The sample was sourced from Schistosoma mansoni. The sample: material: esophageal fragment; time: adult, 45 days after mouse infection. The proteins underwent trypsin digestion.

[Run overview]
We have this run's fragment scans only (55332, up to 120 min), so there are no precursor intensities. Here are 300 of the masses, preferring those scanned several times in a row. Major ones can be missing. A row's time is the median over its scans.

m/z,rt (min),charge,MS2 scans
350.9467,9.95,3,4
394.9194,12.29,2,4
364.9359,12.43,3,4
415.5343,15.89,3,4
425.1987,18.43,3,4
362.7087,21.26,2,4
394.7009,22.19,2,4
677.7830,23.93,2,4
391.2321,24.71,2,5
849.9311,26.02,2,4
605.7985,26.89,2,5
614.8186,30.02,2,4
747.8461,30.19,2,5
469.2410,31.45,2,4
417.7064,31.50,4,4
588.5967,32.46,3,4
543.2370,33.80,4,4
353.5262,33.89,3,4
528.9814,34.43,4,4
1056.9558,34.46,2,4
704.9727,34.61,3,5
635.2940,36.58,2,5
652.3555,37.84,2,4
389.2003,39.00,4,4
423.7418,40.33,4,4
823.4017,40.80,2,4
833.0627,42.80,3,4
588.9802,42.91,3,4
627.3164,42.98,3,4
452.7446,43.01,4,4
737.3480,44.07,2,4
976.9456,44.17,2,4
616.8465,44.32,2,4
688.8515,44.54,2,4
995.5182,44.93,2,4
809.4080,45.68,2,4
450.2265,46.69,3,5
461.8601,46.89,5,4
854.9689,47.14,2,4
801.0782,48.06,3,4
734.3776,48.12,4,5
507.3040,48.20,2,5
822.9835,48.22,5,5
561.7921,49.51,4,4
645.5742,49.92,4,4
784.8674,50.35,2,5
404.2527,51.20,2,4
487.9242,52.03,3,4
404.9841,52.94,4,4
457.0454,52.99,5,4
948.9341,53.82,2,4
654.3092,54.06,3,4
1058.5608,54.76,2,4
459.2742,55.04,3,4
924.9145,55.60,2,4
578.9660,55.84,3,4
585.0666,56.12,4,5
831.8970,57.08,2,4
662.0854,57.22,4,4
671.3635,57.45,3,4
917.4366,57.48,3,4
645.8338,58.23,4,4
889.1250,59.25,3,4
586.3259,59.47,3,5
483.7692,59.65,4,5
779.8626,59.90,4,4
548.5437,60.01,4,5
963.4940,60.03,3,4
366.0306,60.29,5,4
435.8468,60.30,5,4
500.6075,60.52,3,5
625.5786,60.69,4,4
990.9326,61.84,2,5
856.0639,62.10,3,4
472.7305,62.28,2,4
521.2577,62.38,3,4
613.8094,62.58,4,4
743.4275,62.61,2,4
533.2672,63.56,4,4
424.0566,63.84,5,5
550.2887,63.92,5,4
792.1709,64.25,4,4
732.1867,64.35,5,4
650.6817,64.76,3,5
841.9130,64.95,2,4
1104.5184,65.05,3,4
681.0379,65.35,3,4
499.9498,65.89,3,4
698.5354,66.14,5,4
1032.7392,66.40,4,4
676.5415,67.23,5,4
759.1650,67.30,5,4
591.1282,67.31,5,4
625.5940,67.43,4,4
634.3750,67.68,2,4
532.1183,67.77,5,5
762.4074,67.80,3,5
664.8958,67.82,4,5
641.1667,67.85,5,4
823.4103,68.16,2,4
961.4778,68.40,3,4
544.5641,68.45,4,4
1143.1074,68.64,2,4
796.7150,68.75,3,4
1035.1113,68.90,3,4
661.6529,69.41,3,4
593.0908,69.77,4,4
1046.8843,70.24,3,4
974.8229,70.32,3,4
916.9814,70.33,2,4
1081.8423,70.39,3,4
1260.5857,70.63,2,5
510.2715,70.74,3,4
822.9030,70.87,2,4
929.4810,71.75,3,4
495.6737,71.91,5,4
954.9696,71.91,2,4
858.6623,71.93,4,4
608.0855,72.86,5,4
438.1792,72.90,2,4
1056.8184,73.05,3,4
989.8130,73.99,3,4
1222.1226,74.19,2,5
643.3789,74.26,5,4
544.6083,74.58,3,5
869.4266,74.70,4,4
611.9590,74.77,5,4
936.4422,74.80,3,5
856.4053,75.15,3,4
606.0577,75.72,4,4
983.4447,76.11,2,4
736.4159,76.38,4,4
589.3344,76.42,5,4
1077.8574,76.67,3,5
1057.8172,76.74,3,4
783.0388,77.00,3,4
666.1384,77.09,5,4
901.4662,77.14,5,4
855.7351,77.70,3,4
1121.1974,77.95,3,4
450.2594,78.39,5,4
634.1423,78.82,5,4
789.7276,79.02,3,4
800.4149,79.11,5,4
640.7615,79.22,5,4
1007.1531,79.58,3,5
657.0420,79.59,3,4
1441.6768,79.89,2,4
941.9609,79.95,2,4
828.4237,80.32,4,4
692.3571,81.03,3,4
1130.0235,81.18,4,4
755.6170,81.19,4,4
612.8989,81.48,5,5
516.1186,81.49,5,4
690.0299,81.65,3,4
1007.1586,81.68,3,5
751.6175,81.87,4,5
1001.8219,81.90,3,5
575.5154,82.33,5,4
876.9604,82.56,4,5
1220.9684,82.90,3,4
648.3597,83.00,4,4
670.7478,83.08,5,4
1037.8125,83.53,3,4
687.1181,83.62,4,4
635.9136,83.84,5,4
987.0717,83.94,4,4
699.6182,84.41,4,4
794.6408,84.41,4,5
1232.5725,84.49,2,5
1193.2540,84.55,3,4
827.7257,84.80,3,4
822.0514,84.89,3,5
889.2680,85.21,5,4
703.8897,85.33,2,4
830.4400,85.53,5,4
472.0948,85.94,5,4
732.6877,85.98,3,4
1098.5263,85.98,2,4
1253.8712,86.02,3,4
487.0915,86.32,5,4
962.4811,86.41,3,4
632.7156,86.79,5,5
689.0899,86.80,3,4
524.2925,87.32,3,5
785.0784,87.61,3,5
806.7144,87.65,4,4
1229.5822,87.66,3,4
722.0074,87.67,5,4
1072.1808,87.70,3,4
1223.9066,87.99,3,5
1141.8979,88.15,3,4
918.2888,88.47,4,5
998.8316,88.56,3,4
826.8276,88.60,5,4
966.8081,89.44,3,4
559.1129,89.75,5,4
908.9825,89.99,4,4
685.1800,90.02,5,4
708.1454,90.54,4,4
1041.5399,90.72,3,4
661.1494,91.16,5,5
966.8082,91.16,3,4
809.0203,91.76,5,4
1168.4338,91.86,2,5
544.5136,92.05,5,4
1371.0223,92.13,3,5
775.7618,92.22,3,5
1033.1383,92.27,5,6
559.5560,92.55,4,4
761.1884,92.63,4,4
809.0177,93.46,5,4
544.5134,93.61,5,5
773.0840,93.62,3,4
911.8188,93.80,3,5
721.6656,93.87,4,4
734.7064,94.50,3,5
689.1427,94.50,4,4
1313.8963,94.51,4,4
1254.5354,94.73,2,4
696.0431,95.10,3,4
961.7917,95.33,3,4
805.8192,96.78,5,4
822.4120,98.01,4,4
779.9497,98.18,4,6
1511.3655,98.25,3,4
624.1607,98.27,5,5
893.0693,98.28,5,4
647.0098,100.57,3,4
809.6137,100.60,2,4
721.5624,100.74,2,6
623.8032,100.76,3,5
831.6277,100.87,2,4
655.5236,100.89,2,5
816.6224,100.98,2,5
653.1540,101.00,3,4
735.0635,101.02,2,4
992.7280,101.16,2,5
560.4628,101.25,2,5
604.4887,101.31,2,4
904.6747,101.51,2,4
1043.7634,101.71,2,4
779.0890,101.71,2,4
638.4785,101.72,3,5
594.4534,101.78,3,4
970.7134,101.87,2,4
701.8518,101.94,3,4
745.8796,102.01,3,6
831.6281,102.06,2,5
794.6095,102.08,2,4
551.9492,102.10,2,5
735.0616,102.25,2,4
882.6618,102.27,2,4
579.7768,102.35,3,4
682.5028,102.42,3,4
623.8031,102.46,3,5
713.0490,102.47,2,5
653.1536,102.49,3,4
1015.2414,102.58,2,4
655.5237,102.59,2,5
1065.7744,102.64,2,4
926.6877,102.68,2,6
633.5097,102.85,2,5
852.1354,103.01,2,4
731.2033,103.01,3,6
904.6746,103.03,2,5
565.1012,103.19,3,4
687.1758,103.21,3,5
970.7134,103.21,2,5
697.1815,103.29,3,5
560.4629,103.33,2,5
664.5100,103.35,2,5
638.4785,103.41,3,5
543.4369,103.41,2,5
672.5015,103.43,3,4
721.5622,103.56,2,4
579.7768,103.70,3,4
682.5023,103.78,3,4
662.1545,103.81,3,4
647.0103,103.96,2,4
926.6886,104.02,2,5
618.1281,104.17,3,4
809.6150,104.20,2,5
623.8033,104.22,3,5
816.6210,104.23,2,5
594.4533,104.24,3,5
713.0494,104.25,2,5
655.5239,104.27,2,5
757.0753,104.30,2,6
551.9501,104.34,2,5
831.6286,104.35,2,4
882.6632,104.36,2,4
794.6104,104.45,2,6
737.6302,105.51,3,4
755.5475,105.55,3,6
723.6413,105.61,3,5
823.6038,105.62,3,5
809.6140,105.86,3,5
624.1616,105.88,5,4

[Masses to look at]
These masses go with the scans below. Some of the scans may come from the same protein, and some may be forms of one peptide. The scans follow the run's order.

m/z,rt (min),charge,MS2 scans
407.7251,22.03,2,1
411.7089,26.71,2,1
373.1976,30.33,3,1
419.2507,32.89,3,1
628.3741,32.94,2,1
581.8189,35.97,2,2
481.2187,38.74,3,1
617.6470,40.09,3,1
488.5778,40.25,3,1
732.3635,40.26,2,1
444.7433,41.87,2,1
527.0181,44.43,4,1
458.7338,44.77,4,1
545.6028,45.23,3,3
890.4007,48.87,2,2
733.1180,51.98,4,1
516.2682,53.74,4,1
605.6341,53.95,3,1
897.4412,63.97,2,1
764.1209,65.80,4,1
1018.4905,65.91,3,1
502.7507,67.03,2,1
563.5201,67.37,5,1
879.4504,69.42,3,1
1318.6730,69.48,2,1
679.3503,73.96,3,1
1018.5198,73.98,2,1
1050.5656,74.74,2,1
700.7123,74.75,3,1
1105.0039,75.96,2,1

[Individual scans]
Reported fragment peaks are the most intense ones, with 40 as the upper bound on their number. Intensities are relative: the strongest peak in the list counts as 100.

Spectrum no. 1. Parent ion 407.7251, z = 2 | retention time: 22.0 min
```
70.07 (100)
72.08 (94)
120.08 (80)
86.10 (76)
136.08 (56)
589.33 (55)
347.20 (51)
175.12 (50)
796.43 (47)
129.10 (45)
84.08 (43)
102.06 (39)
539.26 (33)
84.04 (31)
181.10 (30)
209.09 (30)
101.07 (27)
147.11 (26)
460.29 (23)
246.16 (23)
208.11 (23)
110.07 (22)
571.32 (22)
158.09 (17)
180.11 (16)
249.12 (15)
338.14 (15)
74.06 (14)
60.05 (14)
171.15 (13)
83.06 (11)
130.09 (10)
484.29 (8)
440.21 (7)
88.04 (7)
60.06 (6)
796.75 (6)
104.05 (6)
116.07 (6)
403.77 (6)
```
Fragment assignments: [(175.12, "y1 +R"), (246.16, "y2 +A"), (347.20, "y3 +T"), (460.29, "y4 +L"), (589.33, "y5 +E"), (158.09, "y1-NH3"), (571.32, "y5-H2O"), (208.11, "b2-H2O"), (209.09, "b2-NH3"), (338.14, "b3-NH3"), (101.07, "a1"), (70.07, "imm(P)"), (74.06, "imm(T)"), (84.04, "imm(E-H2O)"), (86.10, "imm(L/I)"), (102.06, "imm(E)")]
Proposed peptide: QPELTAR
How sure: high
Protein: long-chain-fatty-acid--CoA ligase (A0A3Q0KJU6)

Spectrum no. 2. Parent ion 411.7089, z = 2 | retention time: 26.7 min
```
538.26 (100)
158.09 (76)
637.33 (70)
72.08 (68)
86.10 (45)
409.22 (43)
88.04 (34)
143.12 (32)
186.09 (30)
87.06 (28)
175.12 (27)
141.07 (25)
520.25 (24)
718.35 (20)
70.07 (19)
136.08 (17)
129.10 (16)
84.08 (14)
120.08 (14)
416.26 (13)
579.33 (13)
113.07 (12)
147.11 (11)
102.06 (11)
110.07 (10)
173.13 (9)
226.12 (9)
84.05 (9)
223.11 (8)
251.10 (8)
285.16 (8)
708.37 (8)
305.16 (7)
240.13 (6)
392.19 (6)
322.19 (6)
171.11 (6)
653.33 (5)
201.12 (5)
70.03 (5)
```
Fragment assignments: [(175.12, "y1 +R"), (322.19, "y2 +F"), (409.22, "y3 +S"), (538.26, "y4 +E"), (637.33, "y5 +V"), (708.37, "y6 +A"), (186.09, "b2 +NA"), (285.16, "b3 +V"), (305.16, "y2-NH3"), (392.19, "y3-NH3"), (520.25, "y4-H2O"), (87.06, "a1"), (158.09, "a2"), (143.12, "internal AV-CO"), (171.11, "internal AV"), (72.08, "imm(V)"), (84.05, "imm(E-H2O)"), (102.06, "imm(E)"), (120.08, "imm(F)")]
Proposed peptide: NAVESFR
How sure: high
Protein: Ndr family, putative (A0A3Q0KBB7)

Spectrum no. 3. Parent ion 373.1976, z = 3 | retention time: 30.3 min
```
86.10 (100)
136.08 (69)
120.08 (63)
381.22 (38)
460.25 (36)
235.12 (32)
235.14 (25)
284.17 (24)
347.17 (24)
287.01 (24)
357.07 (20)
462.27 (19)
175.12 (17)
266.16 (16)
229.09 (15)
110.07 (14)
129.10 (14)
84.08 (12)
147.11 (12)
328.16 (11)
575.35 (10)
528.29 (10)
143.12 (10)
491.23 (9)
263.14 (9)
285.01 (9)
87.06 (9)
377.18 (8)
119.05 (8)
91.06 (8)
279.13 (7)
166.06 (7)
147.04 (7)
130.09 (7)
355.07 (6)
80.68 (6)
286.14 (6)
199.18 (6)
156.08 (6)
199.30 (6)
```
Fragment assignments: [(147.11, "y1 +K"), (284.17, "y2 +H"), (381.22, "y3 +P"), (528.29, "y4 +F"), (263.14, "b2 +YV"), (377.18, "b3 +N"), (491.23, "b4 +N"), (129.10, "y1-H2O"), (130.09, "y1-NH3"), (266.16, "y2-H2O"), (235.14, "a2"), (328.16, "internal VNN"), (84.08, "imm(K-NH3)"), (87.06, "imm(N)"), (110.07, "imm(H)"), (120.08, "imm(F)"), (136.08, "imm(Y)")]
Proposed peptide: YVNNVFPHK
How sure: high
Protein: Inorganic pyrophosphatase (A0A3Q0KVG2)

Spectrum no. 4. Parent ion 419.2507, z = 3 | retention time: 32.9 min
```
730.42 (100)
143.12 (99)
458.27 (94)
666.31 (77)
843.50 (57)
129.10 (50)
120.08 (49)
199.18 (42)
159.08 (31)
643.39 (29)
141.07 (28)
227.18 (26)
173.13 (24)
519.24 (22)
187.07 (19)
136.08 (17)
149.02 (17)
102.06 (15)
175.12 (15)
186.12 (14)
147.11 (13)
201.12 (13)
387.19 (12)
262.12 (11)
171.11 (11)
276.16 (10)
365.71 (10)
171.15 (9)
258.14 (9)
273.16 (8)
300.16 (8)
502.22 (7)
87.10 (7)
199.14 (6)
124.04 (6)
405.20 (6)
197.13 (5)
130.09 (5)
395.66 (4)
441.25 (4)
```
Fragment assignments: [(175.12, "y1 +R"), (458.27, "y4 +PVS"), (643.39, "y6 +GK"), (730.42, "y7 +S"), (365.71, "y7++"), (843.50, "y8 +L"), (187.07, "b2 +GE"), (300.16, "b3 +I"), (441.25, "y4-NH3"), (159.08, "a2"), (258.14, "internal LSG"), (273.16, "internal SGK"), (102.06, "imm(E)")]
Proposed peptide: GEILLSGKPVSR
How sure: high
Protein: long-chain-fatty-acid--CoA ligase (A0A3Q0KJU6)

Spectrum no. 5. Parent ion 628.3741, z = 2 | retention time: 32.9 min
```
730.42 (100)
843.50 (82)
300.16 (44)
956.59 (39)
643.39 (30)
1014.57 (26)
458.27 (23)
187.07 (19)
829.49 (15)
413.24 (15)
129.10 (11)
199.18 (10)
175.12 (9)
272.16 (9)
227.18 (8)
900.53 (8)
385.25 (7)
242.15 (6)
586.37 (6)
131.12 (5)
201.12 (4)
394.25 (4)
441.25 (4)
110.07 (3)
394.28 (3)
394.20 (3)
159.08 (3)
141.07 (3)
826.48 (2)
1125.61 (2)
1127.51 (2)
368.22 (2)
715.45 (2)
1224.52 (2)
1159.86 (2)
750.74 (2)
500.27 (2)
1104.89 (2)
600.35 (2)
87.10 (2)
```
Same neutral mass as scan 4, in a different charge state and at about the same time. Recurring here: that scan's b2, b3, y1, y4, y6, y7 and y8.
Fragment assignments: [(175.12, "y1 +R"), (458.27, "y4 +PVS"), (586.37, "y5 +K"), (643.39, "y6 +G"), (730.42, "y7 +S"), (843.50, "y8 +L"), (956.59, "y9 +L"), (187.07, "b2 +GE"), (300.16, "b3 +I"), (413.24, "b4 +L"), (441.25, "y4-NH3"), (826.48, "y8-NH3"), (159.08, "a2"), (272.16, "a3"), (385.25, "a4"), (199.18, "internal IL-CO"), (201.12, "internal LS"), (227.18, "internal IL")]
Proposed peptide: GEILLSGKPVSR
How sure: high
Protein: long-chain-fatty-acid--CoA ligase (A0A3Q0KJU6)
Likely co-fragmented peptide: IQNAGGSVIIQR, 2+, precursor 628.36. Ions: b2 242.15, y6 715.45, y8 829.49, y9 900.53, y10 1014.57

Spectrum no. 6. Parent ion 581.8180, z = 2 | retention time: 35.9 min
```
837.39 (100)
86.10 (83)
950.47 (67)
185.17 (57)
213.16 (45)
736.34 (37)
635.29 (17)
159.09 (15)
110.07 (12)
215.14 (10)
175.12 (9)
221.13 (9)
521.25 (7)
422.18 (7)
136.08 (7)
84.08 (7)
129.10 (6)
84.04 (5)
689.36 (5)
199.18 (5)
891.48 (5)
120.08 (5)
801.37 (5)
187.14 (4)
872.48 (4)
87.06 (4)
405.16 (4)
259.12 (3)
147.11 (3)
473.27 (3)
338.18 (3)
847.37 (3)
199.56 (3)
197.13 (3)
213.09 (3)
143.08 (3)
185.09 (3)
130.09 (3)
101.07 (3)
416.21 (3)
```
Fragment assignments: [(175.12, "y1 +R"), (422.18, "y3 +C(+57.02)S"), (521.25, "y4 +V"), (635.29, "y5 +N"), (736.34, "y6 +T"), (837.39, "y7 +T"), (950.47, "y8 +I"), (213.16, "b2 +VL"), (405.16, "y3-NH3"), (185.17, "a2"), (187.14, "internal IT-CO"), (197.13, "internal IT-H2O"), (215.14, "internal IT"), (416.21, "internal TTNV"), (86.10, "imm(L/I)"), (87.06, "imm(N)")]
Proposed peptide: VLITTNVC(+57.02)SR
How sure: high
Protein: RNA helicase (A0A5K4FB34)

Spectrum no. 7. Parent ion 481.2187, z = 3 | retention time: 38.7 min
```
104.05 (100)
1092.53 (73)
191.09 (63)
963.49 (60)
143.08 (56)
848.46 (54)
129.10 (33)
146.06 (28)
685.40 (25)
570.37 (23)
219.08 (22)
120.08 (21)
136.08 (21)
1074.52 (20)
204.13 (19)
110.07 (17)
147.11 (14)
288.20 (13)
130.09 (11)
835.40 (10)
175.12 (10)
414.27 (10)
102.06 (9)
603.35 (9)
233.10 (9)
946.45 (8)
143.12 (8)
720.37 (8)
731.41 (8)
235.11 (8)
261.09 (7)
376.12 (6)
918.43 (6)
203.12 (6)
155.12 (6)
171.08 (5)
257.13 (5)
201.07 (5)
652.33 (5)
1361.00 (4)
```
Fragment assignments: [(147.11, "y1 +K"), (204.13, "y2 +G"), (414.27, "y4 +PL"), (570.37, "y5 +R"), (685.40, "y6 +D"), (848.46, "y7 +Y"), (963.49, "y8 +D"), (1092.53, "y9 +E"), (219.08, "b2 +MS"), (129.10, "y1-H2O"), (130.09, "y1-NH3"), (1074.52, "y9-H2O"), (201.07, "b2-H2O"), (191.09, "a2"), (233.10, "internal ME-CO"), (261.09, "internal ME"), (376.12, "internal MED"), (102.06, "imm(E)"), (104.05, "imm(M)"), (136.08, "imm(Y)")]
Proposed peptide: MSMEDYDRPLGK
How sure: high
Protein: Ndr family, putative (A0A3Q0KBB7)

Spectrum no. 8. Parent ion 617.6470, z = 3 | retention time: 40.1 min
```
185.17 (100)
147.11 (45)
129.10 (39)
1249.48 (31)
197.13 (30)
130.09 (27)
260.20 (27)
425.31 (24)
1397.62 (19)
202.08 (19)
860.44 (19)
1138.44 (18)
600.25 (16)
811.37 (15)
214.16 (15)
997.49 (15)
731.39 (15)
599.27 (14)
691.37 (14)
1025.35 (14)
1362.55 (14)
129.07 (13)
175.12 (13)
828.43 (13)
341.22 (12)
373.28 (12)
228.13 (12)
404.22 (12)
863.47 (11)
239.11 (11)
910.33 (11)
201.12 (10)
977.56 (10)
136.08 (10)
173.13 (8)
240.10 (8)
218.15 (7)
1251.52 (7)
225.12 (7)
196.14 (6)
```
Fragment assignments: [(147.11, "y1 +K"), (260.20, "y2 +L"), (373.28, "y3 +I"), (731.39, "y6 +NED"), (860.44, "y7 +E"), (997.49, "y8 +H"), (1397.62, "y12"), (341.22, "b3 +LVQ"), (129.10, "y1-H2O"), (130.09, "y1-NH3"), (811.37, "y14-NH3++"), (185.17, "a2"), (228.13, "internal VQ")]
Proposed peptide: LVQIDGNNHENEDILK
How sure: high
Protein: Metallophos domain-containing protein (G4VFG2)

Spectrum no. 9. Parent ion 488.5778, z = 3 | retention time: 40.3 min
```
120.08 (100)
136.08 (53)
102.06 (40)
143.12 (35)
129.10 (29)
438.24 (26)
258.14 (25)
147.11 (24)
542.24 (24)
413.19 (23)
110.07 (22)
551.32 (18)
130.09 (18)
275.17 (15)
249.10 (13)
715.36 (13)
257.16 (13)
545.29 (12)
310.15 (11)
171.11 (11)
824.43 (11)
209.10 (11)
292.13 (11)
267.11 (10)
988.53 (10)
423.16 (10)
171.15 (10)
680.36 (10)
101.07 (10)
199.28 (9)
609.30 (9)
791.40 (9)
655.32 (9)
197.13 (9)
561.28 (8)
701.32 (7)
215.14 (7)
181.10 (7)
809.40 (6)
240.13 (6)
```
Fragment assignments: [(147.11, "y1 +K"), (275.17, "y2 +Q"), (438.24, "y3 +Y"), (551.32, "y4 +L"), (680.36, "y5 +E"), (809.40, "y6 +E"), (413.19, "b3 +FQH"), (542.24, "b4 +E"), (655.32, "b5 +I"), (129.10, "y1-H2O"), (130.09, "y1-NH3"), (257.16, "y2-H2O"), (258.14, "y2-NH3"), (791.40, "y6-H2O"), (249.10, "internal HE-H2O"), (267.11, "internal HE"), (292.13, "internal YQ"), (101.07, "imm(Q)"), (102.06, "imm(E)"), (110.07, "imm(H)"), (120.08, "imm(F)"), (136.08, "imm(Y)")]
Proposed peptide: FQHEIEELYQK
How sure: high
Protein: long-chain-fatty-acid--CoA ligase (A0A3Q0KJU6)

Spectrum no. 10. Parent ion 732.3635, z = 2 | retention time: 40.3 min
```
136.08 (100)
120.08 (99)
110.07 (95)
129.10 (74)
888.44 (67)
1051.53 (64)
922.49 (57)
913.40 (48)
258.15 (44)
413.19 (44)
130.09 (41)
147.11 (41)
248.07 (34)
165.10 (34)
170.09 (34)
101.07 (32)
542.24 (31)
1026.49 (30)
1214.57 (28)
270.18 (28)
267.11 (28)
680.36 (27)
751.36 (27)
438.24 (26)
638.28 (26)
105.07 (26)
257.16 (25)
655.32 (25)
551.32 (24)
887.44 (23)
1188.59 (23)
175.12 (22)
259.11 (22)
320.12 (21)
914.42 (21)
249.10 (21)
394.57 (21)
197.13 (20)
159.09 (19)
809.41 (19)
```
Same neutral mass as scan 9, at another charge and at about the same time. Recurring here: that scan's b3, b4, b5, y1, y3, y4, y5 and y6.
Fragment assignments: [(147.11, "y1 +K"), (438.24, "y3 +YQ"), (551.32, "y4 +L"), (680.36, "y5 +E"), (809.41, "y6 +E"), (922.49, "y7 +I"), (1051.53, "y8 +E"), (1188.59, "y9 +H"), (413.19, "b3 +FQH"), (542.24, "b4 +E"), (655.32, "b5 +I"), (913.40, "b7 +EE"), (1026.49, "b8 +L"), (129.10, "y1-H2O"), (130.09, "y1-NH3"), (257.16, "y2-H2O"), (258.15, "y2-NH3"), (259.11, "b2-NH3"), (249.10, "internal HE-H2O"), (267.11, "internal HE"), (101.07, "imm(Q)"), (110.07, "imm(H)"), (120.08, "imm(F)"), (136.08, "imm(Y)")]
Proposed peptide: FQHEIEELYQK
How sure: high
Protein: long-chain-fatty-acid--CoA ligase (A0A3Q0KJU6)

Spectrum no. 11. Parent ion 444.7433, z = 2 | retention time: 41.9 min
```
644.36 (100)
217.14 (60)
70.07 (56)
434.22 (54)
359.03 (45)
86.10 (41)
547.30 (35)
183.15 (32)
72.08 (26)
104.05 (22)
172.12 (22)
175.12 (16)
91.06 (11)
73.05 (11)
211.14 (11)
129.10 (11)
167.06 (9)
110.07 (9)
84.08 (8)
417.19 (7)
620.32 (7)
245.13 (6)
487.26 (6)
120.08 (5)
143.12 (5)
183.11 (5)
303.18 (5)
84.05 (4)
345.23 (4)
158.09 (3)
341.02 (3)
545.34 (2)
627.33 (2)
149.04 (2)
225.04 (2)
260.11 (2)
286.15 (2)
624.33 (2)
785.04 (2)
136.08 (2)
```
Fragment assignments: [(175.12, "y1 +R"), (303.18, "y2 +Q"), (434.22, "y3 +M"), (547.30, "y4 +I"), (644.36, "y5 +P"), (245.13, "b2 +ML"), (158.09, "y1-NH3"), (286.15, "y2-NH3"), (417.19, "y3-NH3"), (627.33, "y5-NH3"), (217.14, "a2"), (183.15, "internal LP-CO"), (211.14, "internal LP"), (260.11, "internal MQ"), (70.07, "imm(P)"), (84.05, "imm(Q-NH3)"), (86.10, "imm(L/I)"), (104.05, "imm(M)")]
Proposed peptide: MLPIMQR
How sure: high
Protein: Ndr family, putative (A0A3Q0KBB7)

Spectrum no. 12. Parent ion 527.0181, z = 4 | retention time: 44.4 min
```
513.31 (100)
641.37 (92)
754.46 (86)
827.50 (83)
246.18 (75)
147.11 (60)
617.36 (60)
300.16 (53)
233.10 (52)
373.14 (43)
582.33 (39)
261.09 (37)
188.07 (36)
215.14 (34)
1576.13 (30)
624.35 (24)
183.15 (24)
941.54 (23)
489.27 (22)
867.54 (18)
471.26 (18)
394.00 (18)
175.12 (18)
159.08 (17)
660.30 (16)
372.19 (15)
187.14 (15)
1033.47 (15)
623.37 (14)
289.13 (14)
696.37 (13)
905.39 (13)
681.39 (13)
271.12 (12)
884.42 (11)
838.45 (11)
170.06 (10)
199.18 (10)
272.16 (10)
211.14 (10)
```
Fragment assignments: [(147.11, "y1 +K"), (246.18, "y2 +V"), (489.27, "y4 +QD"), (617.36, "y5 +K"), (827.50, "y7 +PI"), (941.54, "y8 +N"), (261.09, "b2 +ME"), (1033.47, "b8"), (471.26, "y4-H2O"), (233.10, "a2"), (372.19, "internal KQD"), (582.33, "internal PIKQD"), (681.39, "internal PIKQDV")]
Proposed peptide: MEIC(+57.02)KEELMNPIKQDVK
How sure: high
Protein: Inorganic pyrophosphatase (A0A3Q0KVG2)

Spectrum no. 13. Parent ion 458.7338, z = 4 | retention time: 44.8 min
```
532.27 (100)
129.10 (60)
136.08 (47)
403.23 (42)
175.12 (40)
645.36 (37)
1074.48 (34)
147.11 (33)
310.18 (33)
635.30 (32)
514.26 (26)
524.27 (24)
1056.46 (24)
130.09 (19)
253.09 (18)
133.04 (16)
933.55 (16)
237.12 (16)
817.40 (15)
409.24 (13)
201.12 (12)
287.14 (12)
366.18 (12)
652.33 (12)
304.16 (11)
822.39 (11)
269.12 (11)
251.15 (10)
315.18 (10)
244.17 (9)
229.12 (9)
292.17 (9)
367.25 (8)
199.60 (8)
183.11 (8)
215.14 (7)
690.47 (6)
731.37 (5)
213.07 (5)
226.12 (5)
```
Fragment assignments: [(175.12, "y1 +R"), (304.16, "y2 +E"), (403.23, "y3 +V"), (532.27, "y4 +E"), (645.36, "y5 +I"), (822.39, "b7"), (1074.48, "b9 +HD"), (287.14, "y2-NH3"), (514.26, "y4-H2O"), (133.04, "a1"), (201.12, "internal DI-CO"), (229.12, "internal DI"), (251.15, "internal LH"), (253.09, "internal HD"), (366.18, "internal LHD")]
Proposed peptide: C(+57.02)PSNLHLHDIIEVER
How sure: high
Protein: long-chain-fatty-acid--CoA ligase (A0A3Q0KJU6)

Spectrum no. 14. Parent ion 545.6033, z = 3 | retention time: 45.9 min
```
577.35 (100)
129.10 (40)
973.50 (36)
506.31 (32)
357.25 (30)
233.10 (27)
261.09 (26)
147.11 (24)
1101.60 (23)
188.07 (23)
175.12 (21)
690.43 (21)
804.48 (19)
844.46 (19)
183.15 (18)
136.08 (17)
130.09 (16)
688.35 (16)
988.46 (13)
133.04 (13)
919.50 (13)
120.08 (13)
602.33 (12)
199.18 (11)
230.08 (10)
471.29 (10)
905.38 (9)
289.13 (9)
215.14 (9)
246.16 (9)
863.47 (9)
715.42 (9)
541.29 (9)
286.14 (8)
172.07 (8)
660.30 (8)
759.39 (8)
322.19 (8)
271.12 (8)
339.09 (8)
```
Against scan 12, this peptide measures about 470.26 Da lighter. Shared peaks include scan 12's b2 and y1. Shifted by that mass: scan 12's y7 to 357.25 (y3 here), y8 to 471.29 (y4 here).
Fragment assignments: [(147.11, "y1 +K"), (357.25, "y3 +PI"), (471.29, "y4 +N"), (602.33, "y5 +M"), (715.42, "y6 +L"), (844.46, "y7 +E"), (973.50, "y8 +E"), (1101.60, "y9 +K"), (261.09, "b2 +ME"), (129.10, "y1-H2O"), (130.09, "y1-NH3"), (233.10, "a2"), (133.04, "imm(C(cam))")]
Proposed peptide: MEIC(+57.02)KEELMNPIK
How sure: high
Protein: Inorganic pyrophosphatase (A0A3Q0KVG2)
Likely co-fragmented peptide: LGDVYVNDAFGTAHR, 3+, precursor 545.60. Ions: y1 175.12, b3 286.14, y5 541.29, y6 688.35, y7 759.39, y9 988.46

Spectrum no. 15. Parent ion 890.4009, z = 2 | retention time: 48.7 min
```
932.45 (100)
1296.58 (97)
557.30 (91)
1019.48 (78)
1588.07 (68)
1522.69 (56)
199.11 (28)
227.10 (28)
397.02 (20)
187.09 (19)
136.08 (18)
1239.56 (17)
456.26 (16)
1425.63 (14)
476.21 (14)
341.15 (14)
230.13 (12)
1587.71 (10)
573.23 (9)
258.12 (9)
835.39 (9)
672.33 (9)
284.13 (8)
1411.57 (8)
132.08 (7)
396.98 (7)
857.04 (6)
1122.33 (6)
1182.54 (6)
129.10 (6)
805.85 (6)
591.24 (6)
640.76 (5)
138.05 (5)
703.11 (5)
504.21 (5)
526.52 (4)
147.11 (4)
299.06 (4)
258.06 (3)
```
Fragment assignments: [(456.26, "y4"), (557.30, "y5 +T"), (672.33, "y6 +D"), (835.39, "y7 +Y"), (932.45, "y8 +P"), (1019.48, "y9 +S"), (1182.54, "y10 +Y"), (1239.56, "y11 +G"), (1296.58, "y12 +G"), (1425.63, "y13 +E"), (1522.69, "y14 +P"), (258.12, "b2 +AW"), (230.13, "a2"), (199.11, "internal TP"), (227.10, "internal PE"), (284.13, "internal PEG"), (341.15, "internal PEGG"), (504.21, "internal PEGGY"), (591.24, "internal PEGGYS"), (136.08, "imm(Y)")]
Proposed peptide: AWPEGGYSPYDTPSPR
How sure: high
Protein: long-chain-fatty-acid--CoA ligase (A0A3Q0KJU6)

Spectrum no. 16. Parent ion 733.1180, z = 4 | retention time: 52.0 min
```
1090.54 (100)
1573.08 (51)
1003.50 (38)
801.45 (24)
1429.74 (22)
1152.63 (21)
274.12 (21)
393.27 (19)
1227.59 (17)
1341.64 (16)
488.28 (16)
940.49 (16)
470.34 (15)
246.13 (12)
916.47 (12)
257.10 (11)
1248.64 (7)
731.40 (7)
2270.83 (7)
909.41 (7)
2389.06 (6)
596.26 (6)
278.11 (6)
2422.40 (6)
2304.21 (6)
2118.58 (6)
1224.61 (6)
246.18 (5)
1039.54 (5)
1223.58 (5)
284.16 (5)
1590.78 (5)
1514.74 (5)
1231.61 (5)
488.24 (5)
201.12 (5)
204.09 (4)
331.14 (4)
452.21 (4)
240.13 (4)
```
Fragment assignments: [(488.28, "y4"), (801.45, "y7 +ALE"), (916.47, "y8 +D"), (1003.50, "y9 +S"), (1090.54, "y10 +S"), (1227.59, "y11 +H"), (1341.64, "y12 +N"), (274.12, "b2 +LC(+57.02)"), (246.13, "a2"), (201.12, "internal TV"), (278.11, "internal YN")]
Proposed peptide: LC(+57.02)TVTRPGQAEVIYNHSSDALEAIER
How sure: fairly high
Protein: Putative rna and export factor binding protein (A0A3Q0KGX3)

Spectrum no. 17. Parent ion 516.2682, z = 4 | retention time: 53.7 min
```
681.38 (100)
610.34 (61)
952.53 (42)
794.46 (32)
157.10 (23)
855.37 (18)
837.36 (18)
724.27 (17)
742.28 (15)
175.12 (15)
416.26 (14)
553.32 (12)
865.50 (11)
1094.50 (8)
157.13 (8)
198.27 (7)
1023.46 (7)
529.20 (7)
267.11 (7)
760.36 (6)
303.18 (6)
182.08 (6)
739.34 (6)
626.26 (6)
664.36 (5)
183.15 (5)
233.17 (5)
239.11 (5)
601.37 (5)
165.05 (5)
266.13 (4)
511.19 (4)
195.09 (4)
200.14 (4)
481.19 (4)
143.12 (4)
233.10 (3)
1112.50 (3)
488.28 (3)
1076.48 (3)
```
Fragment assignments: [(175.12, "y1 +R"), (303.18, "y2 +Q"), (416.26, "y3 +L"), (553.32, "y4 +H"), (610.34, "y5 +G"), (681.38, "y6 +A"), (794.46, "y7 +I"), (865.50, "y8 +A"), (952.53, "y9 +S"), (157.10, "b2 +GV"), (664.36, "y6-NH3"), (195.09, "internal GH"), (233.10, "internal MT"), (239.11, "internal TH"), (266.13, "internal AGH"), (267.11, "internal HE")]
Proposed peptide: GVEMTHENLVSAIAGHLQR
How sure: high
Protein: long-chain-fatty-acid--CoA ligase (A0A3Q0KJU6)

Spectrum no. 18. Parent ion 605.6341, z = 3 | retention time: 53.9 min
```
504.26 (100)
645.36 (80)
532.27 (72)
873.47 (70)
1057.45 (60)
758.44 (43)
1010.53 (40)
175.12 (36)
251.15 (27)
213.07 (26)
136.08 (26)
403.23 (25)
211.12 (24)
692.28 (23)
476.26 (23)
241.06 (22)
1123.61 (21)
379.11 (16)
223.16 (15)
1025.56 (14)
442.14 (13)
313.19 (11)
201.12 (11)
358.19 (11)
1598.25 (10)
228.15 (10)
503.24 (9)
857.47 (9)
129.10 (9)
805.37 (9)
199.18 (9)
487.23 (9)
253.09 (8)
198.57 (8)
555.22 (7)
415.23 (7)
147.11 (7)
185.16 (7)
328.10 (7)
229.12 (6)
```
Relative to scan 13, the neutral mass is about 17.03 Da lighter. Recurring here: scan 13's y1, y3, y4 and y5. Shifted by that mass: that scan's b7 to 805.37, b9 to 1057.45.
Fragment assignments: [(175.12, "y1 +R"), (403.23, "y3 +VE"), (532.27, "y4 +E"), (645.36, "y5 +I"), (758.44, "y6 +I"), (873.47, "y7 +D"), (1010.53, "y8 +H"), (1123.61, "y9 +L"), (241.06, "b2 +C(+39.99)P"), (328.10, "b3 +S"), (442.14, "b4 +N"), (555.22, "b5 +L"), (692.28, "b6 +H"), (805.37, "b7 +L"), (1057.45, "b9 +HD"), (213.07, "a2"), (201.12, "internal DI-CO"), (223.16, "internal LH-CO"), (229.12, "internal DI"), (251.15, "internal LH"), (253.09, "internal HD"), (503.24, "internal HLHD")]
Proposed peptide: C(+39.99)PSNLHLHDIIEVER
How sure: medium
Protein: long-chain-fatty-acid--CoA ligase (A0A3Q0KJU6), if the peptide is right

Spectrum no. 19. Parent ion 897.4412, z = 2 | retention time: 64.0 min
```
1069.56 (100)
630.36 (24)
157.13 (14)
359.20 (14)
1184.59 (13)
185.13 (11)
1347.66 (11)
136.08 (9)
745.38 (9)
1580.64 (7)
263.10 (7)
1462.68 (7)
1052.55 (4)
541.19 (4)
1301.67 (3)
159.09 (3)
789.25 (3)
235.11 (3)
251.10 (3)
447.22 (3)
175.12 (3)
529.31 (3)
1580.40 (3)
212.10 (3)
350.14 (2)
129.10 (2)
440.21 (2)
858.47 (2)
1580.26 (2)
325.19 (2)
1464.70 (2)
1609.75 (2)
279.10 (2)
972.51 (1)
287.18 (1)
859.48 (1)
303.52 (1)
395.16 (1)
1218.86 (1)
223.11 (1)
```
Fragment assignments: [(175.12, "y1 +R"), (359.20, "y3 +PS"), (529.31, "y5 +GL"), (630.36, "y6 +T"), (745.38, "y7 +D"), (858.47, "y8 +L"), (972.51, "y9 +N"), (1069.56, "y10 +P"), (1184.59, "y11 +D"), (1347.66, "y12 +Y"), (1462.68, "y13 +D"), (1609.75, "y14 +F"), (185.13, "b2 +AL"), (447.22, "b4 +FD"), (1052.55, "y10-NH3"), (157.13, "a2"), (212.10, "internal PN"), (235.11, "internal FD-CO"), (251.10, "internal DY-CO"), (263.10, "internal FD"), (279.10, "internal DY"), (325.19, "internal PNL"), (440.21, "internal DPNL"), (541.19, "internal FDYD"), (136.08, "imm(Y)")]
Proposed peptide: ALFDYDPNLDTGLPSR
How sure: high
Protein: Cell polarity protein (A0A3Q0KPB9)

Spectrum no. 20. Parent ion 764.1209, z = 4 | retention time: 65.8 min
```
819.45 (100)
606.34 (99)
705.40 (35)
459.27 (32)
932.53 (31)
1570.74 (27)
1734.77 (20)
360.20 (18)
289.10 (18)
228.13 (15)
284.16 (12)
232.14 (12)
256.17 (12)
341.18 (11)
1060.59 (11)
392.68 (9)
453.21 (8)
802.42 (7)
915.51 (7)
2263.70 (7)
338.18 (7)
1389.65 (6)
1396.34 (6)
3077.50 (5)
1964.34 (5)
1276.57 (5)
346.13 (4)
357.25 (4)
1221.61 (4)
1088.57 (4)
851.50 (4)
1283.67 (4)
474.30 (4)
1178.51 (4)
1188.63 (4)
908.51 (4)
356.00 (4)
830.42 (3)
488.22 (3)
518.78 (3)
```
Fragment assignments: [(232.14, "y2 +GR"), (360.20, "y3 +Q"), (459.27, "y4 +V"), (606.34, "y5 +F"), (705.40, "y6 +V"), (819.45, "y7 +N"), (932.53, "y8 +L"), (1060.59, "y9 +Q"), (284.16, "b3 +(+42.01)-AGI"), (341.18, "b4 +G"), (488.22, "b5 +M(+15.99)"), (1276.57, "b12"), (1389.65, "b13 +I"), (1734.77, "b16 +DTE"), (802.42, "y7-NH3"), (915.51, "y8-NH3"), (256.17, "a3"), (228.13, "internal LN"), (289.10, "internal C(+57.02)Q"), (346.13, "internal DTE")]
Proposed peptide: (+42.01)-AGIGM(+15.99)ANETHHVIDTEVC(+57.02)QLNVFVQGR
How sure: high
Protein: Ndr family, putative (A0A3Q0KBB7)

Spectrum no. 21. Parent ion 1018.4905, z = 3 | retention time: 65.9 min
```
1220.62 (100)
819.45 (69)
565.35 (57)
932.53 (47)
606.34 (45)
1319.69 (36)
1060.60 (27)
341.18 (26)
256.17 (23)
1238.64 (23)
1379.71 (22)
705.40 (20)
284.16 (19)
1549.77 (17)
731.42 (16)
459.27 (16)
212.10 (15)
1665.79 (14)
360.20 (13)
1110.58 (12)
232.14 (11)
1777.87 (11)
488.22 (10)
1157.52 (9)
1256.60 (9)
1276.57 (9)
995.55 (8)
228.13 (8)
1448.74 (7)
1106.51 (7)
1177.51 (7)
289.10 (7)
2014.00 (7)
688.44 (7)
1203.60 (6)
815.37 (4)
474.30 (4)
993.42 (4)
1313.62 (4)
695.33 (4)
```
Same neutral mass as scan 20, in a different charge state and at about the same time. The peaks in common include scan 20's y2, y3, y4, y5, y6, y7, y8 and y9.
Fragment assignments: [(232.14, "y2 +GR"), (360.20, "y3 +Q"), (459.27, "y4 +V"), (606.34, "y5 +F"), (705.40, "y6 +V"), (819.45, "y7 +N"), (932.53, "y8 +L"), (1060.60, "y9 +Q"), (1220.62, "y10 +C(+57.02)"), (1319.69, "y11 +V"), (1448.74, "y12 +E"), (1549.77, "y13 +T"), (2014.00, "y17"), (284.16, "b3 +(+42.01)-AGI"), (341.18, "b4 +G"), (488.22, "b5 +M(+15.99)"), (1177.51, "b11"), (1276.57, "b12 +V"), (695.33, "b13++ +I"), (1203.60, "y10-NH3"), (256.17, "a3"), (228.13, "internal LN"), (289.10, "internal C(+57.02)Q")]
Proposed peptide: (+42.01)-AGIGM(+15.99)ANETHHVIDTEVC(+57.02)QLNVFVQGR
How sure: high
Protein: Ndr family, putative (A0A3Q0KBB7)
Likely co-fragmented peptide: LLC(+57.02)LFDHEEVGSTSTQGADSGYTLSVIR, 3+, precursor 1019.16. Ions: y4 474.30, y6 688.44, y9 995.55, y10 1110.58, b9 1157.52, y12 1238.64, b10 1256.60, b11 1313.62

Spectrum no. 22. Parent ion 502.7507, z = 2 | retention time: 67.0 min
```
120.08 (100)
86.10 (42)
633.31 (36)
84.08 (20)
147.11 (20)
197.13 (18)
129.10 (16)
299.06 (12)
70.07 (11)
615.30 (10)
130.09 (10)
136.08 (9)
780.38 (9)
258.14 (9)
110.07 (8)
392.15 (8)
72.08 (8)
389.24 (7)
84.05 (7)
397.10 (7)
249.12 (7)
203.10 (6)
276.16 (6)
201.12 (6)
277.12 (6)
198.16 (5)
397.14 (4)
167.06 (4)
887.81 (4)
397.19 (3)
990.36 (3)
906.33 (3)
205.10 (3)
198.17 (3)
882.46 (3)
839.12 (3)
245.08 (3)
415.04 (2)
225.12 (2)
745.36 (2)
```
Fragment assignments: [(147.11, "y1 +K"), (276.16, "y2 +E"), (389.24, "y3 +L"), (633.31, "y5 +ED"), (780.38, "y6 +F"), (225.12, "b2 +(-17.03)-QL"), (129.10, "y1-H2O"), (130.09, "y1-NH3"), (258.14, "y2-H2O"), (615.30, "y5-H2O"), (84.05, "a1"), (197.13, "a2"), (245.08, "internal ED"), (249.12, "internal FE-CO"), (277.12, "internal FE"), (392.15, "internal FED"), (84.08, "imm(K-NH3)"), (86.10, "imm(L/I)"), (120.08, "imm(F)")]
Proposed peptide: (-17.03)-QLFEDLEK
How sure: high
Protein: Ndr family, putative (A0A3Q0KBB7)

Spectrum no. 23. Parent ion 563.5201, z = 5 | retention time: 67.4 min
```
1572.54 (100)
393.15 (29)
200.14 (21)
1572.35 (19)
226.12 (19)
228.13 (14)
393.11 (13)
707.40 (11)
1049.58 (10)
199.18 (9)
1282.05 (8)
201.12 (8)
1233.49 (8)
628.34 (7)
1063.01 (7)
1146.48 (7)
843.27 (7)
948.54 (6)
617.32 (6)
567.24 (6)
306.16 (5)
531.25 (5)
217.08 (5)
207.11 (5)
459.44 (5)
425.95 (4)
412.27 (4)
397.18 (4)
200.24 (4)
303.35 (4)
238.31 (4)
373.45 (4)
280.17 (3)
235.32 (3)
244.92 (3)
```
Fragment assignments: [(412.27, "y3 +HKK"), (707.40, "y6 +ASH"), (948.54, "y9 +GAL"), (1049.58, "y10 +T"), (228.13, "b2 +NL"), (531.25, "b5 +SES"), (200.14, "a2")]
Proposed peptide: NLSESLPSLKC(+57.02)PVLLITGALASHHKK
How sure: low
Protein: Ndr family, putative (A0A3Q0KBB7), if the peptide is right

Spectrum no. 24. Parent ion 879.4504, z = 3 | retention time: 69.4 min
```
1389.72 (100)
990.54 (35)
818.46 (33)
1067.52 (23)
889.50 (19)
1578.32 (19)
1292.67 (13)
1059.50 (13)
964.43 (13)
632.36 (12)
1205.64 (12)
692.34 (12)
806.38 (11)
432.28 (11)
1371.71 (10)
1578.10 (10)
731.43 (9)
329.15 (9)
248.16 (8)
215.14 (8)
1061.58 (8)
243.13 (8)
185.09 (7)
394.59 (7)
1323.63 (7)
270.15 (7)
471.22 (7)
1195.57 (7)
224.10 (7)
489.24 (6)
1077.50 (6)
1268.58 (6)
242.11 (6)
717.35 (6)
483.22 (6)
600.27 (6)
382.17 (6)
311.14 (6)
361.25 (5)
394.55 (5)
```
Fragment assignments: [(248.16, "y2 +TK"), (361.25, "y3 +L"), (432.28, "y4 +A"), (632.36, "y6 +AE"), (731.43, "y7 +V"), (818.46, "y8 +S"), (889.50, "y9 +A"), (990.54, "y10 +T"), (1061.58, "y11 +A"), (1205.64, "y13 +GS"), (1292.67, "y14 +S"), (1389.72, "y15 +P"), (243.13, "b2 +EL"), (964.43, "b8"), (1077.50, "b9 +L"), (1371.71, "y15-H2O"), (489.24, "b4-H2O"), (717.35, "b6-H2O"), (1059.50, "b9-H2O"), (215.14, "a2"), (185.09, "internal PS"), (224.10, "internal PSG-H2O"), (242.11, "internal PSG"), (329.15, "internal VDN")]
Proposed peptide: ELYTEVDNLAVPSGSATASVAEALTK
How sure: high
Protein: long-chain-fatty-acid--CoA ligase (A0A3Q0KJU6)

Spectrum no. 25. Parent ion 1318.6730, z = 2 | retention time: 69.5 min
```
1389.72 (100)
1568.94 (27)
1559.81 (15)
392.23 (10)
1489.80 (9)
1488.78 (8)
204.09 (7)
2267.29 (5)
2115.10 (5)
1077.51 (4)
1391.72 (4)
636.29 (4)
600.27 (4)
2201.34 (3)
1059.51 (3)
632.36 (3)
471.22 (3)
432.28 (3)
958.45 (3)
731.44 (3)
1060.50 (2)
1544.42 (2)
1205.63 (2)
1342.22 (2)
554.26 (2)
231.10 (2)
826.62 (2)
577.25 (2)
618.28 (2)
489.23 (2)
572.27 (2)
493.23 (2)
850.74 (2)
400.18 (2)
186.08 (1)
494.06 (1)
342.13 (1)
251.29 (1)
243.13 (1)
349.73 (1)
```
Same neutral mass as scan 24, in a different charge state and at about the same time. Recurring here: that scan's b2, b9, y4, y6, y7, y13 and y15.
Fragment assignments: [(432.28, "y4"), (632.36, "y6 +AE"), (731.44, "y7 +V"), (1205.63, "y13"), (1389.72, "y15 +PS"), (1488.78, "y16 +V"), (1559.81, "y17 +A"), (243.13, "b2 +EL"), (636.29, "b5 +YTE"), (1077.51, "b9"), (489.23, "b4-H2O"), (618.28, "b5-H2O"), (1059.51, "b9-H2O"), (1060.50, "b9-NH3"), (231.10, "internal TE"), (400.18, "internal PSGSA"), (493.23, "internal YTEV"), (1489.80, "y16 iso1")]
Proposed peptide: ELYTEVDNLAVPSGSATASVAEALTK
How sure: fairly high
Protein: long-chain-fatty-acid--CoA ligase (A0A3Q0KJU6)

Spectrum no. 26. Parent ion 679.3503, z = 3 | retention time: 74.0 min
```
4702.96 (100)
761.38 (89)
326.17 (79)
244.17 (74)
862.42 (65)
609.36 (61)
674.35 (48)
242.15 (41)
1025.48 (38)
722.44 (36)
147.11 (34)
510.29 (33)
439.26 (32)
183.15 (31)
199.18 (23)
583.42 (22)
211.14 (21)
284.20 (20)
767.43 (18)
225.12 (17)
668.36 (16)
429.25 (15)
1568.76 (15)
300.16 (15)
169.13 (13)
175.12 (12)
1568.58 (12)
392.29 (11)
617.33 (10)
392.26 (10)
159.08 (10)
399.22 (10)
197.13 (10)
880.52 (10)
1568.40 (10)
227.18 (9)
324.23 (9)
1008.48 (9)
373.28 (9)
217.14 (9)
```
Fragment assignments: [(147.11, "y1 +K"), (244.17, "y2 +P"), (429.25, "y4 +GQ"), (617.33, "y6 +ST"), (674.35, "y7 +G"), (761.38, "y8 +S"), (862.42, "y9 +T"), (1025.48, "y10 +Y"), (159.08, "b2 +AS"), (668.36, "b7"), (767.43, "b8 +V"), (880.52, "b9 +I"), (183.15, "internal PL-CO"), (211.14, "internal PL"), (284.20, "internal LAV"), (300.16, "internal DLA"), (326.17, "internal PLD"), (399.22, "internal DLAV"), (439.26, "internal PLDL"), (510.29, "internal PLDLA"), (609.36, "internal PLDLAV")]
Proposed peptide: ASPLDLAVIMYTSGSTGQPK
How sure: high
Protein: long-chain-fatty-acid--CoA ligase (A0A3Q0KJU6)

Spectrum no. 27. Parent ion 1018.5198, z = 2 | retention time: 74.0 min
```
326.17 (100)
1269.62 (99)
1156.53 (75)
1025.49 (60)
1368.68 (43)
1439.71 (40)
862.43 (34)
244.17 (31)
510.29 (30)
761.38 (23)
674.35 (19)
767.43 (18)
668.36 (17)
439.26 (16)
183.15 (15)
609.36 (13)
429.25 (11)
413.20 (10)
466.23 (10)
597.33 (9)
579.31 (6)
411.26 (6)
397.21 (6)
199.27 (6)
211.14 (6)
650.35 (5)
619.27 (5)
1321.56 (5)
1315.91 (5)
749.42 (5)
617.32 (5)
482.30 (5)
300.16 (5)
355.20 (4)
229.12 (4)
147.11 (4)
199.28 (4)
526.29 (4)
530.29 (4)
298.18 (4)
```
The same neutral mass as scan 26, in a different charge state and at about the same time. The peaks in common include scan 26's y1, y2, y4, y6, y7, y8, y9 and y10.
Fragment assignments: [(147.11, "y1 +K"), (244.17, "y2 +P"), (429.25, "y4 +GQ"), (530.29, "y5 +T"), (617.32, "y6 +S"), (674.35, "y7 +G"), (761.38, "y8 +S"), (862.43, "y9 +T"), (1025.49, "y10 +Y"), (1156.53, "y11 +M"), (1269.62, "y12 +I"), (1368.68, "y13 +V"), (597.33, "b6"), (668.36, "b7 +A"), (767.43, "b8 +V"), (355.20, "y3-NH3"), (466.23, "b5-H2O"), (579.31, "b6-H2O"), (650.35, "b7-H2O"), (749.42, "b8-H2O"), (183.15, "internal PL-CO"), (211.14, "internal PL"), (229.12, "internal LD"), (298.18, "internal SPL"), (300.16, "internal DLA"), (326.17, "internal PLD"), (413.20, "internal SPLD"), (439.26, "internal PLDL"), (510.29, "internal PLDLA"), (609.36, "internal PLDLAV")]
Proposed peptide: ASPLDLAVIMYTSGSTGQPK
How sure: high
Protein: long-chain-fatty-acid--CoA ligase (A0A3Q0KJU6)

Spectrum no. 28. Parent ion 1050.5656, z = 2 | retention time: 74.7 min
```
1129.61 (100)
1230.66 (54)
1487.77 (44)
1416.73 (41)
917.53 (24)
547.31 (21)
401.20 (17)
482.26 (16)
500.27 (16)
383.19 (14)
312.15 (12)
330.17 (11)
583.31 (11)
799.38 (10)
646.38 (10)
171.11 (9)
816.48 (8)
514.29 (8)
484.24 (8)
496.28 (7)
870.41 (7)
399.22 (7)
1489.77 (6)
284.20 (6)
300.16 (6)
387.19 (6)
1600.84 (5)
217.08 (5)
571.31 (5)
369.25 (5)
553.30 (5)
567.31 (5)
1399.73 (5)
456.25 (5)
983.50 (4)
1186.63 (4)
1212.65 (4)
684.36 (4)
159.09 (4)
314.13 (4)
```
Fragment assignments: [(547.31, "y5"), (646.38, "y6 +V"), (816.48, "y8 +GL"), (917.53, "y9 +T"), (1129.61, "y11 +PD"), (1230.66, "y12 +T"), (1416.73, "y13 +W"), (1487.77, "y14 +A"), (171.11, "b2 +VA"), (284.20, "b3 +L"), (399.22, "b4 +D"), (500.27, "b5 +T"), (1212.65, "y12-H2O"), (482.26, "b5-H2O"), (217.08, "internal DT"), (300.16, "internal ALD"), (312.15, "internal LDT-H2O"), (314.13, "internal TPD"), (330.17, "internal LDT"), (387.19, "internal DTGL"), (401.20, "internal ALDT"), (484.24, "internal PDTGL"), (583.31, "internal PDTGLV"), (159.09, "imm(W)")]
Proposed peptide: VALDTIAWTPDTGLVTDALK
How sure: high
Protein: long-chain-fatty-acid--CoA ligase (A0A3Q0KJU6)

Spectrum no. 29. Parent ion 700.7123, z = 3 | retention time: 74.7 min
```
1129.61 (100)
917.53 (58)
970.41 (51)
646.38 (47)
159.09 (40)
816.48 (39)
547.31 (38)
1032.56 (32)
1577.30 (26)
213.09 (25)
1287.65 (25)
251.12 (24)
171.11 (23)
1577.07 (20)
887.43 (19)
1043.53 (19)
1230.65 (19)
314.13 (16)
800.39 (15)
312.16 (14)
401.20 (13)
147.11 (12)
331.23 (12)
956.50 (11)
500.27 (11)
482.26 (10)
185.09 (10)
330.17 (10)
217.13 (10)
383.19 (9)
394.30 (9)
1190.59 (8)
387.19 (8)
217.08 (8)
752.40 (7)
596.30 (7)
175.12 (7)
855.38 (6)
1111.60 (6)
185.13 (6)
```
Same neutral mass as scan 28, in a different charge state and at about the same time. Recurring here: that scan's b2, b5, y5, y6, y8, y9, y11 and y12.
Fragment assignments: [(147.11, "y1 +K"), (331.23, "y3 +AL"), (547.31, "y5 +TD"), (646.38, "y6 +V"), (816.48, "y8 +GL"), (917.53, "y9 +T"), (1032.56, "y10 +D"), (1129.61, "y11 +P"), (1230.65, "y12 +T"), (171.11, "b2 +VA"), (500.27, "b5 +LDT"), (1111.60, "y11-H2O"), (482.26, "b5-H2O"), (185.09, "internal PD-CO"), (185.13, "internal AL"), (213.09, "internal PD"), (217.08, "internal DT"), (312.16, "internal LDT-H2O"), (314.13, "internal TPD"), (330.17, "internal LDT"), (387.19, "internal DTGL"), (401.20, "internal ALDT"), (159.09, "imm(W)")]
Proposed peptide: VALDTIAWTPDTGLVTDALK
How sure: high
Protein: long-chain-fatty-acid--CoA ligase (A0A3Q0KJU6)
Likely co-fragmented peptide: MFFGTDDPFSGFFTSGGKR, 3+, precursor 700.99. Ions: y1 175.12, y7 752.40, y9 956.50, y10 1043.53, y12 1287.65

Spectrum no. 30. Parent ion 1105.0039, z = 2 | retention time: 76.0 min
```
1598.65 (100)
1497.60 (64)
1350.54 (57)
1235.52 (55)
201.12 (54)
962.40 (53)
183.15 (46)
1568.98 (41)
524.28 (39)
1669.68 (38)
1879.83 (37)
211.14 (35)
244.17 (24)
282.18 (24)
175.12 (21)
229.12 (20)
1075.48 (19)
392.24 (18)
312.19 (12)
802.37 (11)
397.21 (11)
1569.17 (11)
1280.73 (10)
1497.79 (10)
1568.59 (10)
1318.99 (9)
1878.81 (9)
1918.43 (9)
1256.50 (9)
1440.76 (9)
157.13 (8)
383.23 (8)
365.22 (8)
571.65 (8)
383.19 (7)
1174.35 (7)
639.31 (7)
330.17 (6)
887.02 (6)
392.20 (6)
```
Fragment assignments: [(175.12, "y1 +R"), (524.28, "y4 +SYV"), (639.31, "y5 +D"), (802.37, "y6 +Y"), (962.40, "y7 +C(+57.02)"), (1075.48, "y8 +L"), (1235.52, "y9 +C(+57.02)"), (1350.54, "y10 +D"), (1497.60, "y11 +F"), (1598.65, "y12 +T"), (1669.68, "y13 +A"), (1879.83, "y15 +PL"), (229.12, "b2 +DI"), (330.17, "b3 +T"), (201.12, "a2"), (183.15, "internal PL-CO"), (211.14, "internal PL"), (282.18, "internal PLA"), (312.19, "internal ITP"), (383.23, "internal TPLA")]
Proposed peptide: DITPLATFDC(+57.02)LC(+57.02)YDSYVR
How sure: high
Protein: Groucho-related (A0A3Q0KRU4)

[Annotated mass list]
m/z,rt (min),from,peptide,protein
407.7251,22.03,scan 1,QPELTAR,long-chain-fatty-acid--CoA ligase (A0A3Q0KJU6)
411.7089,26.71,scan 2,NAVESFR,"Ndr family, putative (A0A3Q0KBB7)"
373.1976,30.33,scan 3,YVNNVFPHK,Inorganic pyrophosphatase (A0A3Q0KVG2)
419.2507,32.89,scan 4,GEILLSGKPVSR,long-chain-fatty-acid--CoA ligase (A0A3Q0KJU6)
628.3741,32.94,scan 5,GEILLSGKPVSR,long-chain-fatty-acid--CoA ligase (A0A3Q0KJU6)
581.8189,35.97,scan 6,VLITTNVC(+57.02)SR,RNA helicase (A0A5K4FB34)
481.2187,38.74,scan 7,MSMEDYDRPLGK,"Ndr family, putative (A0A3Q0KBB7)"
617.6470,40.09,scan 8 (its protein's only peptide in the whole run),LVQIDGNNHENEDILK,Metallophos domain-containing protein (G4VFG2) (rests on one peptide)
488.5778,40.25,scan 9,FQHEIEELYQK,long-chain-fatty-acid--CoA ligase (A0A3Q0KJU6)
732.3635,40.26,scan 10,FQHEIEELYQK,long-chain-fatty-acid--CoA ligase (A0A3Q0KJU6)
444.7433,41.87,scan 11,MLPIMQR,"Ndr family, putative (A0A3Q0KBB7)"
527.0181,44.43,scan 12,MEIC(+57.02)KEELMNPIKQDVK,Inorganic pyrophosphatase (A0A3Q0KVG2)
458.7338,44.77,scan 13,C(+57.02)PSNLHLHDIIEVER,long-chain-fatty-acid--CoA ligase (A0A3Q0KJU6)
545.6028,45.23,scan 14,MEIC(+57.02)KEELMNPIK,Inorganic pyrophosphatase (A0A3Q0KVG2)
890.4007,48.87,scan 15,AWPEGGYSPYDTPSPR,long-chain-fatty-acid--CoA ligase (A0A3Q0KJU6)
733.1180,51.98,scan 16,LC(+57.02)TVTRPGQAEVIYNHSSDALEAIER,Putative rna and export factor binding protein (A0A3Q0KGX3)
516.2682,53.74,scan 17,GVEMTHENLVSAIAGHLQR,long-chain-fatty-acid--CoA ligase (A0A3Q0KJU6)
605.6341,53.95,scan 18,C(+39.99)PSNLHLHDIIEVER (uncertain),"long-chain-fatty-acid--CoA ligase (A0A3Q0KJU6), if the peptide is right"
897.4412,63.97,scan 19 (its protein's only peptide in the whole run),ALFDYDPNLDTGLPSR,Cell polarity protein (A0A3Q0KPB9) (rests on one peptide)
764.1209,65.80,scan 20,(+42.01)-AGIGM(+15.99)ANETHHVIDTEVC(+57.02)QLNVFVQGR,"Ndr family, putative (A0A3Q0KBB7)"
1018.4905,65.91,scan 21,(+42.01)-AGIGM(+15.99)ANETHHVIDTEVC(+57.02)QLNVFVQGR,"Ndr family, putative (A0A3Q0KBB7)"
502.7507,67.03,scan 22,(-17.03)-QLFEDLEK,"Ndr family, putative (A0A3Q0KBB7)"
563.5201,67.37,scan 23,NLSESLPSLKC(+57.02)PVLLITGALASHHKK (uncertain),"Ndr family, putative (A0A3Q0KBB7), if the peptide is right"
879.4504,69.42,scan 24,ELYTEVDNLAVPSGSATASVAEALTK,long-chain-fatty-acid--CoA ligase (A0A3Q0KJU6)
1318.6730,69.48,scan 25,ELYTEVDNLAVPSGSATASVAEALTK,long-chain-fatty-acid--CoA ligase (A0A3Q0KJU6)
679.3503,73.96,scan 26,ASPLDLAVIMYTSGSTGQPK,long-chain-fatty-acid--CoA ligase (A0A3Q0KJU6)
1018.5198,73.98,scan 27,ASPLDLAVIMYTSGSTGQPK,long-chain-fatty-acid--CoA ligase (A0A3Q0KJU6)
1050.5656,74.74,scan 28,VALDTIAWTPDTGLVTDALK,long-chain-fatty-acid--CoA ligase (A0A3Q0KJU6)
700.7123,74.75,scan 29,VALDTIAWTPDTGLVTDALK,long-chain-fatty-acid--CoA ligase (A0A3Q0KJU6)
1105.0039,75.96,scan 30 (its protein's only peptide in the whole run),DITPLATFDC(+57.02)LC(+57.02)YDSYVR,Groucho-related (A0A3Q0KRU4) (rests on one peptide)

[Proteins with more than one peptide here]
- Scans 1, 4, 5, 9, 10, 13, 15, 17, 24, 25, 26, 27, 28 and 29: 9 peptides of long-chain-fatty-acid--CoA ligase (A0A3Q0KJU6). These scans cover residues 213-253, 297-335, 532-559, 564-570, 725-744 and 754-764 of its 768 residues. Scan 18 may belong here too.
- Scans 2, 7, 11, 20, 21 and 22: 5 peptides of Ndr family, putative (A0A3Q0KBB7). These scans cover residues 2-28, 58-64, 193-199, 251-258 and 319-330 of its 347 residues. Scan 23 may belong here too.
- Scans 3, 12 and 14: 3 peptides of Inorganic pyrophosphatase (A0A3Q0KVG2). These scans cover residues 75-91 and 97-105 of its 307 residues.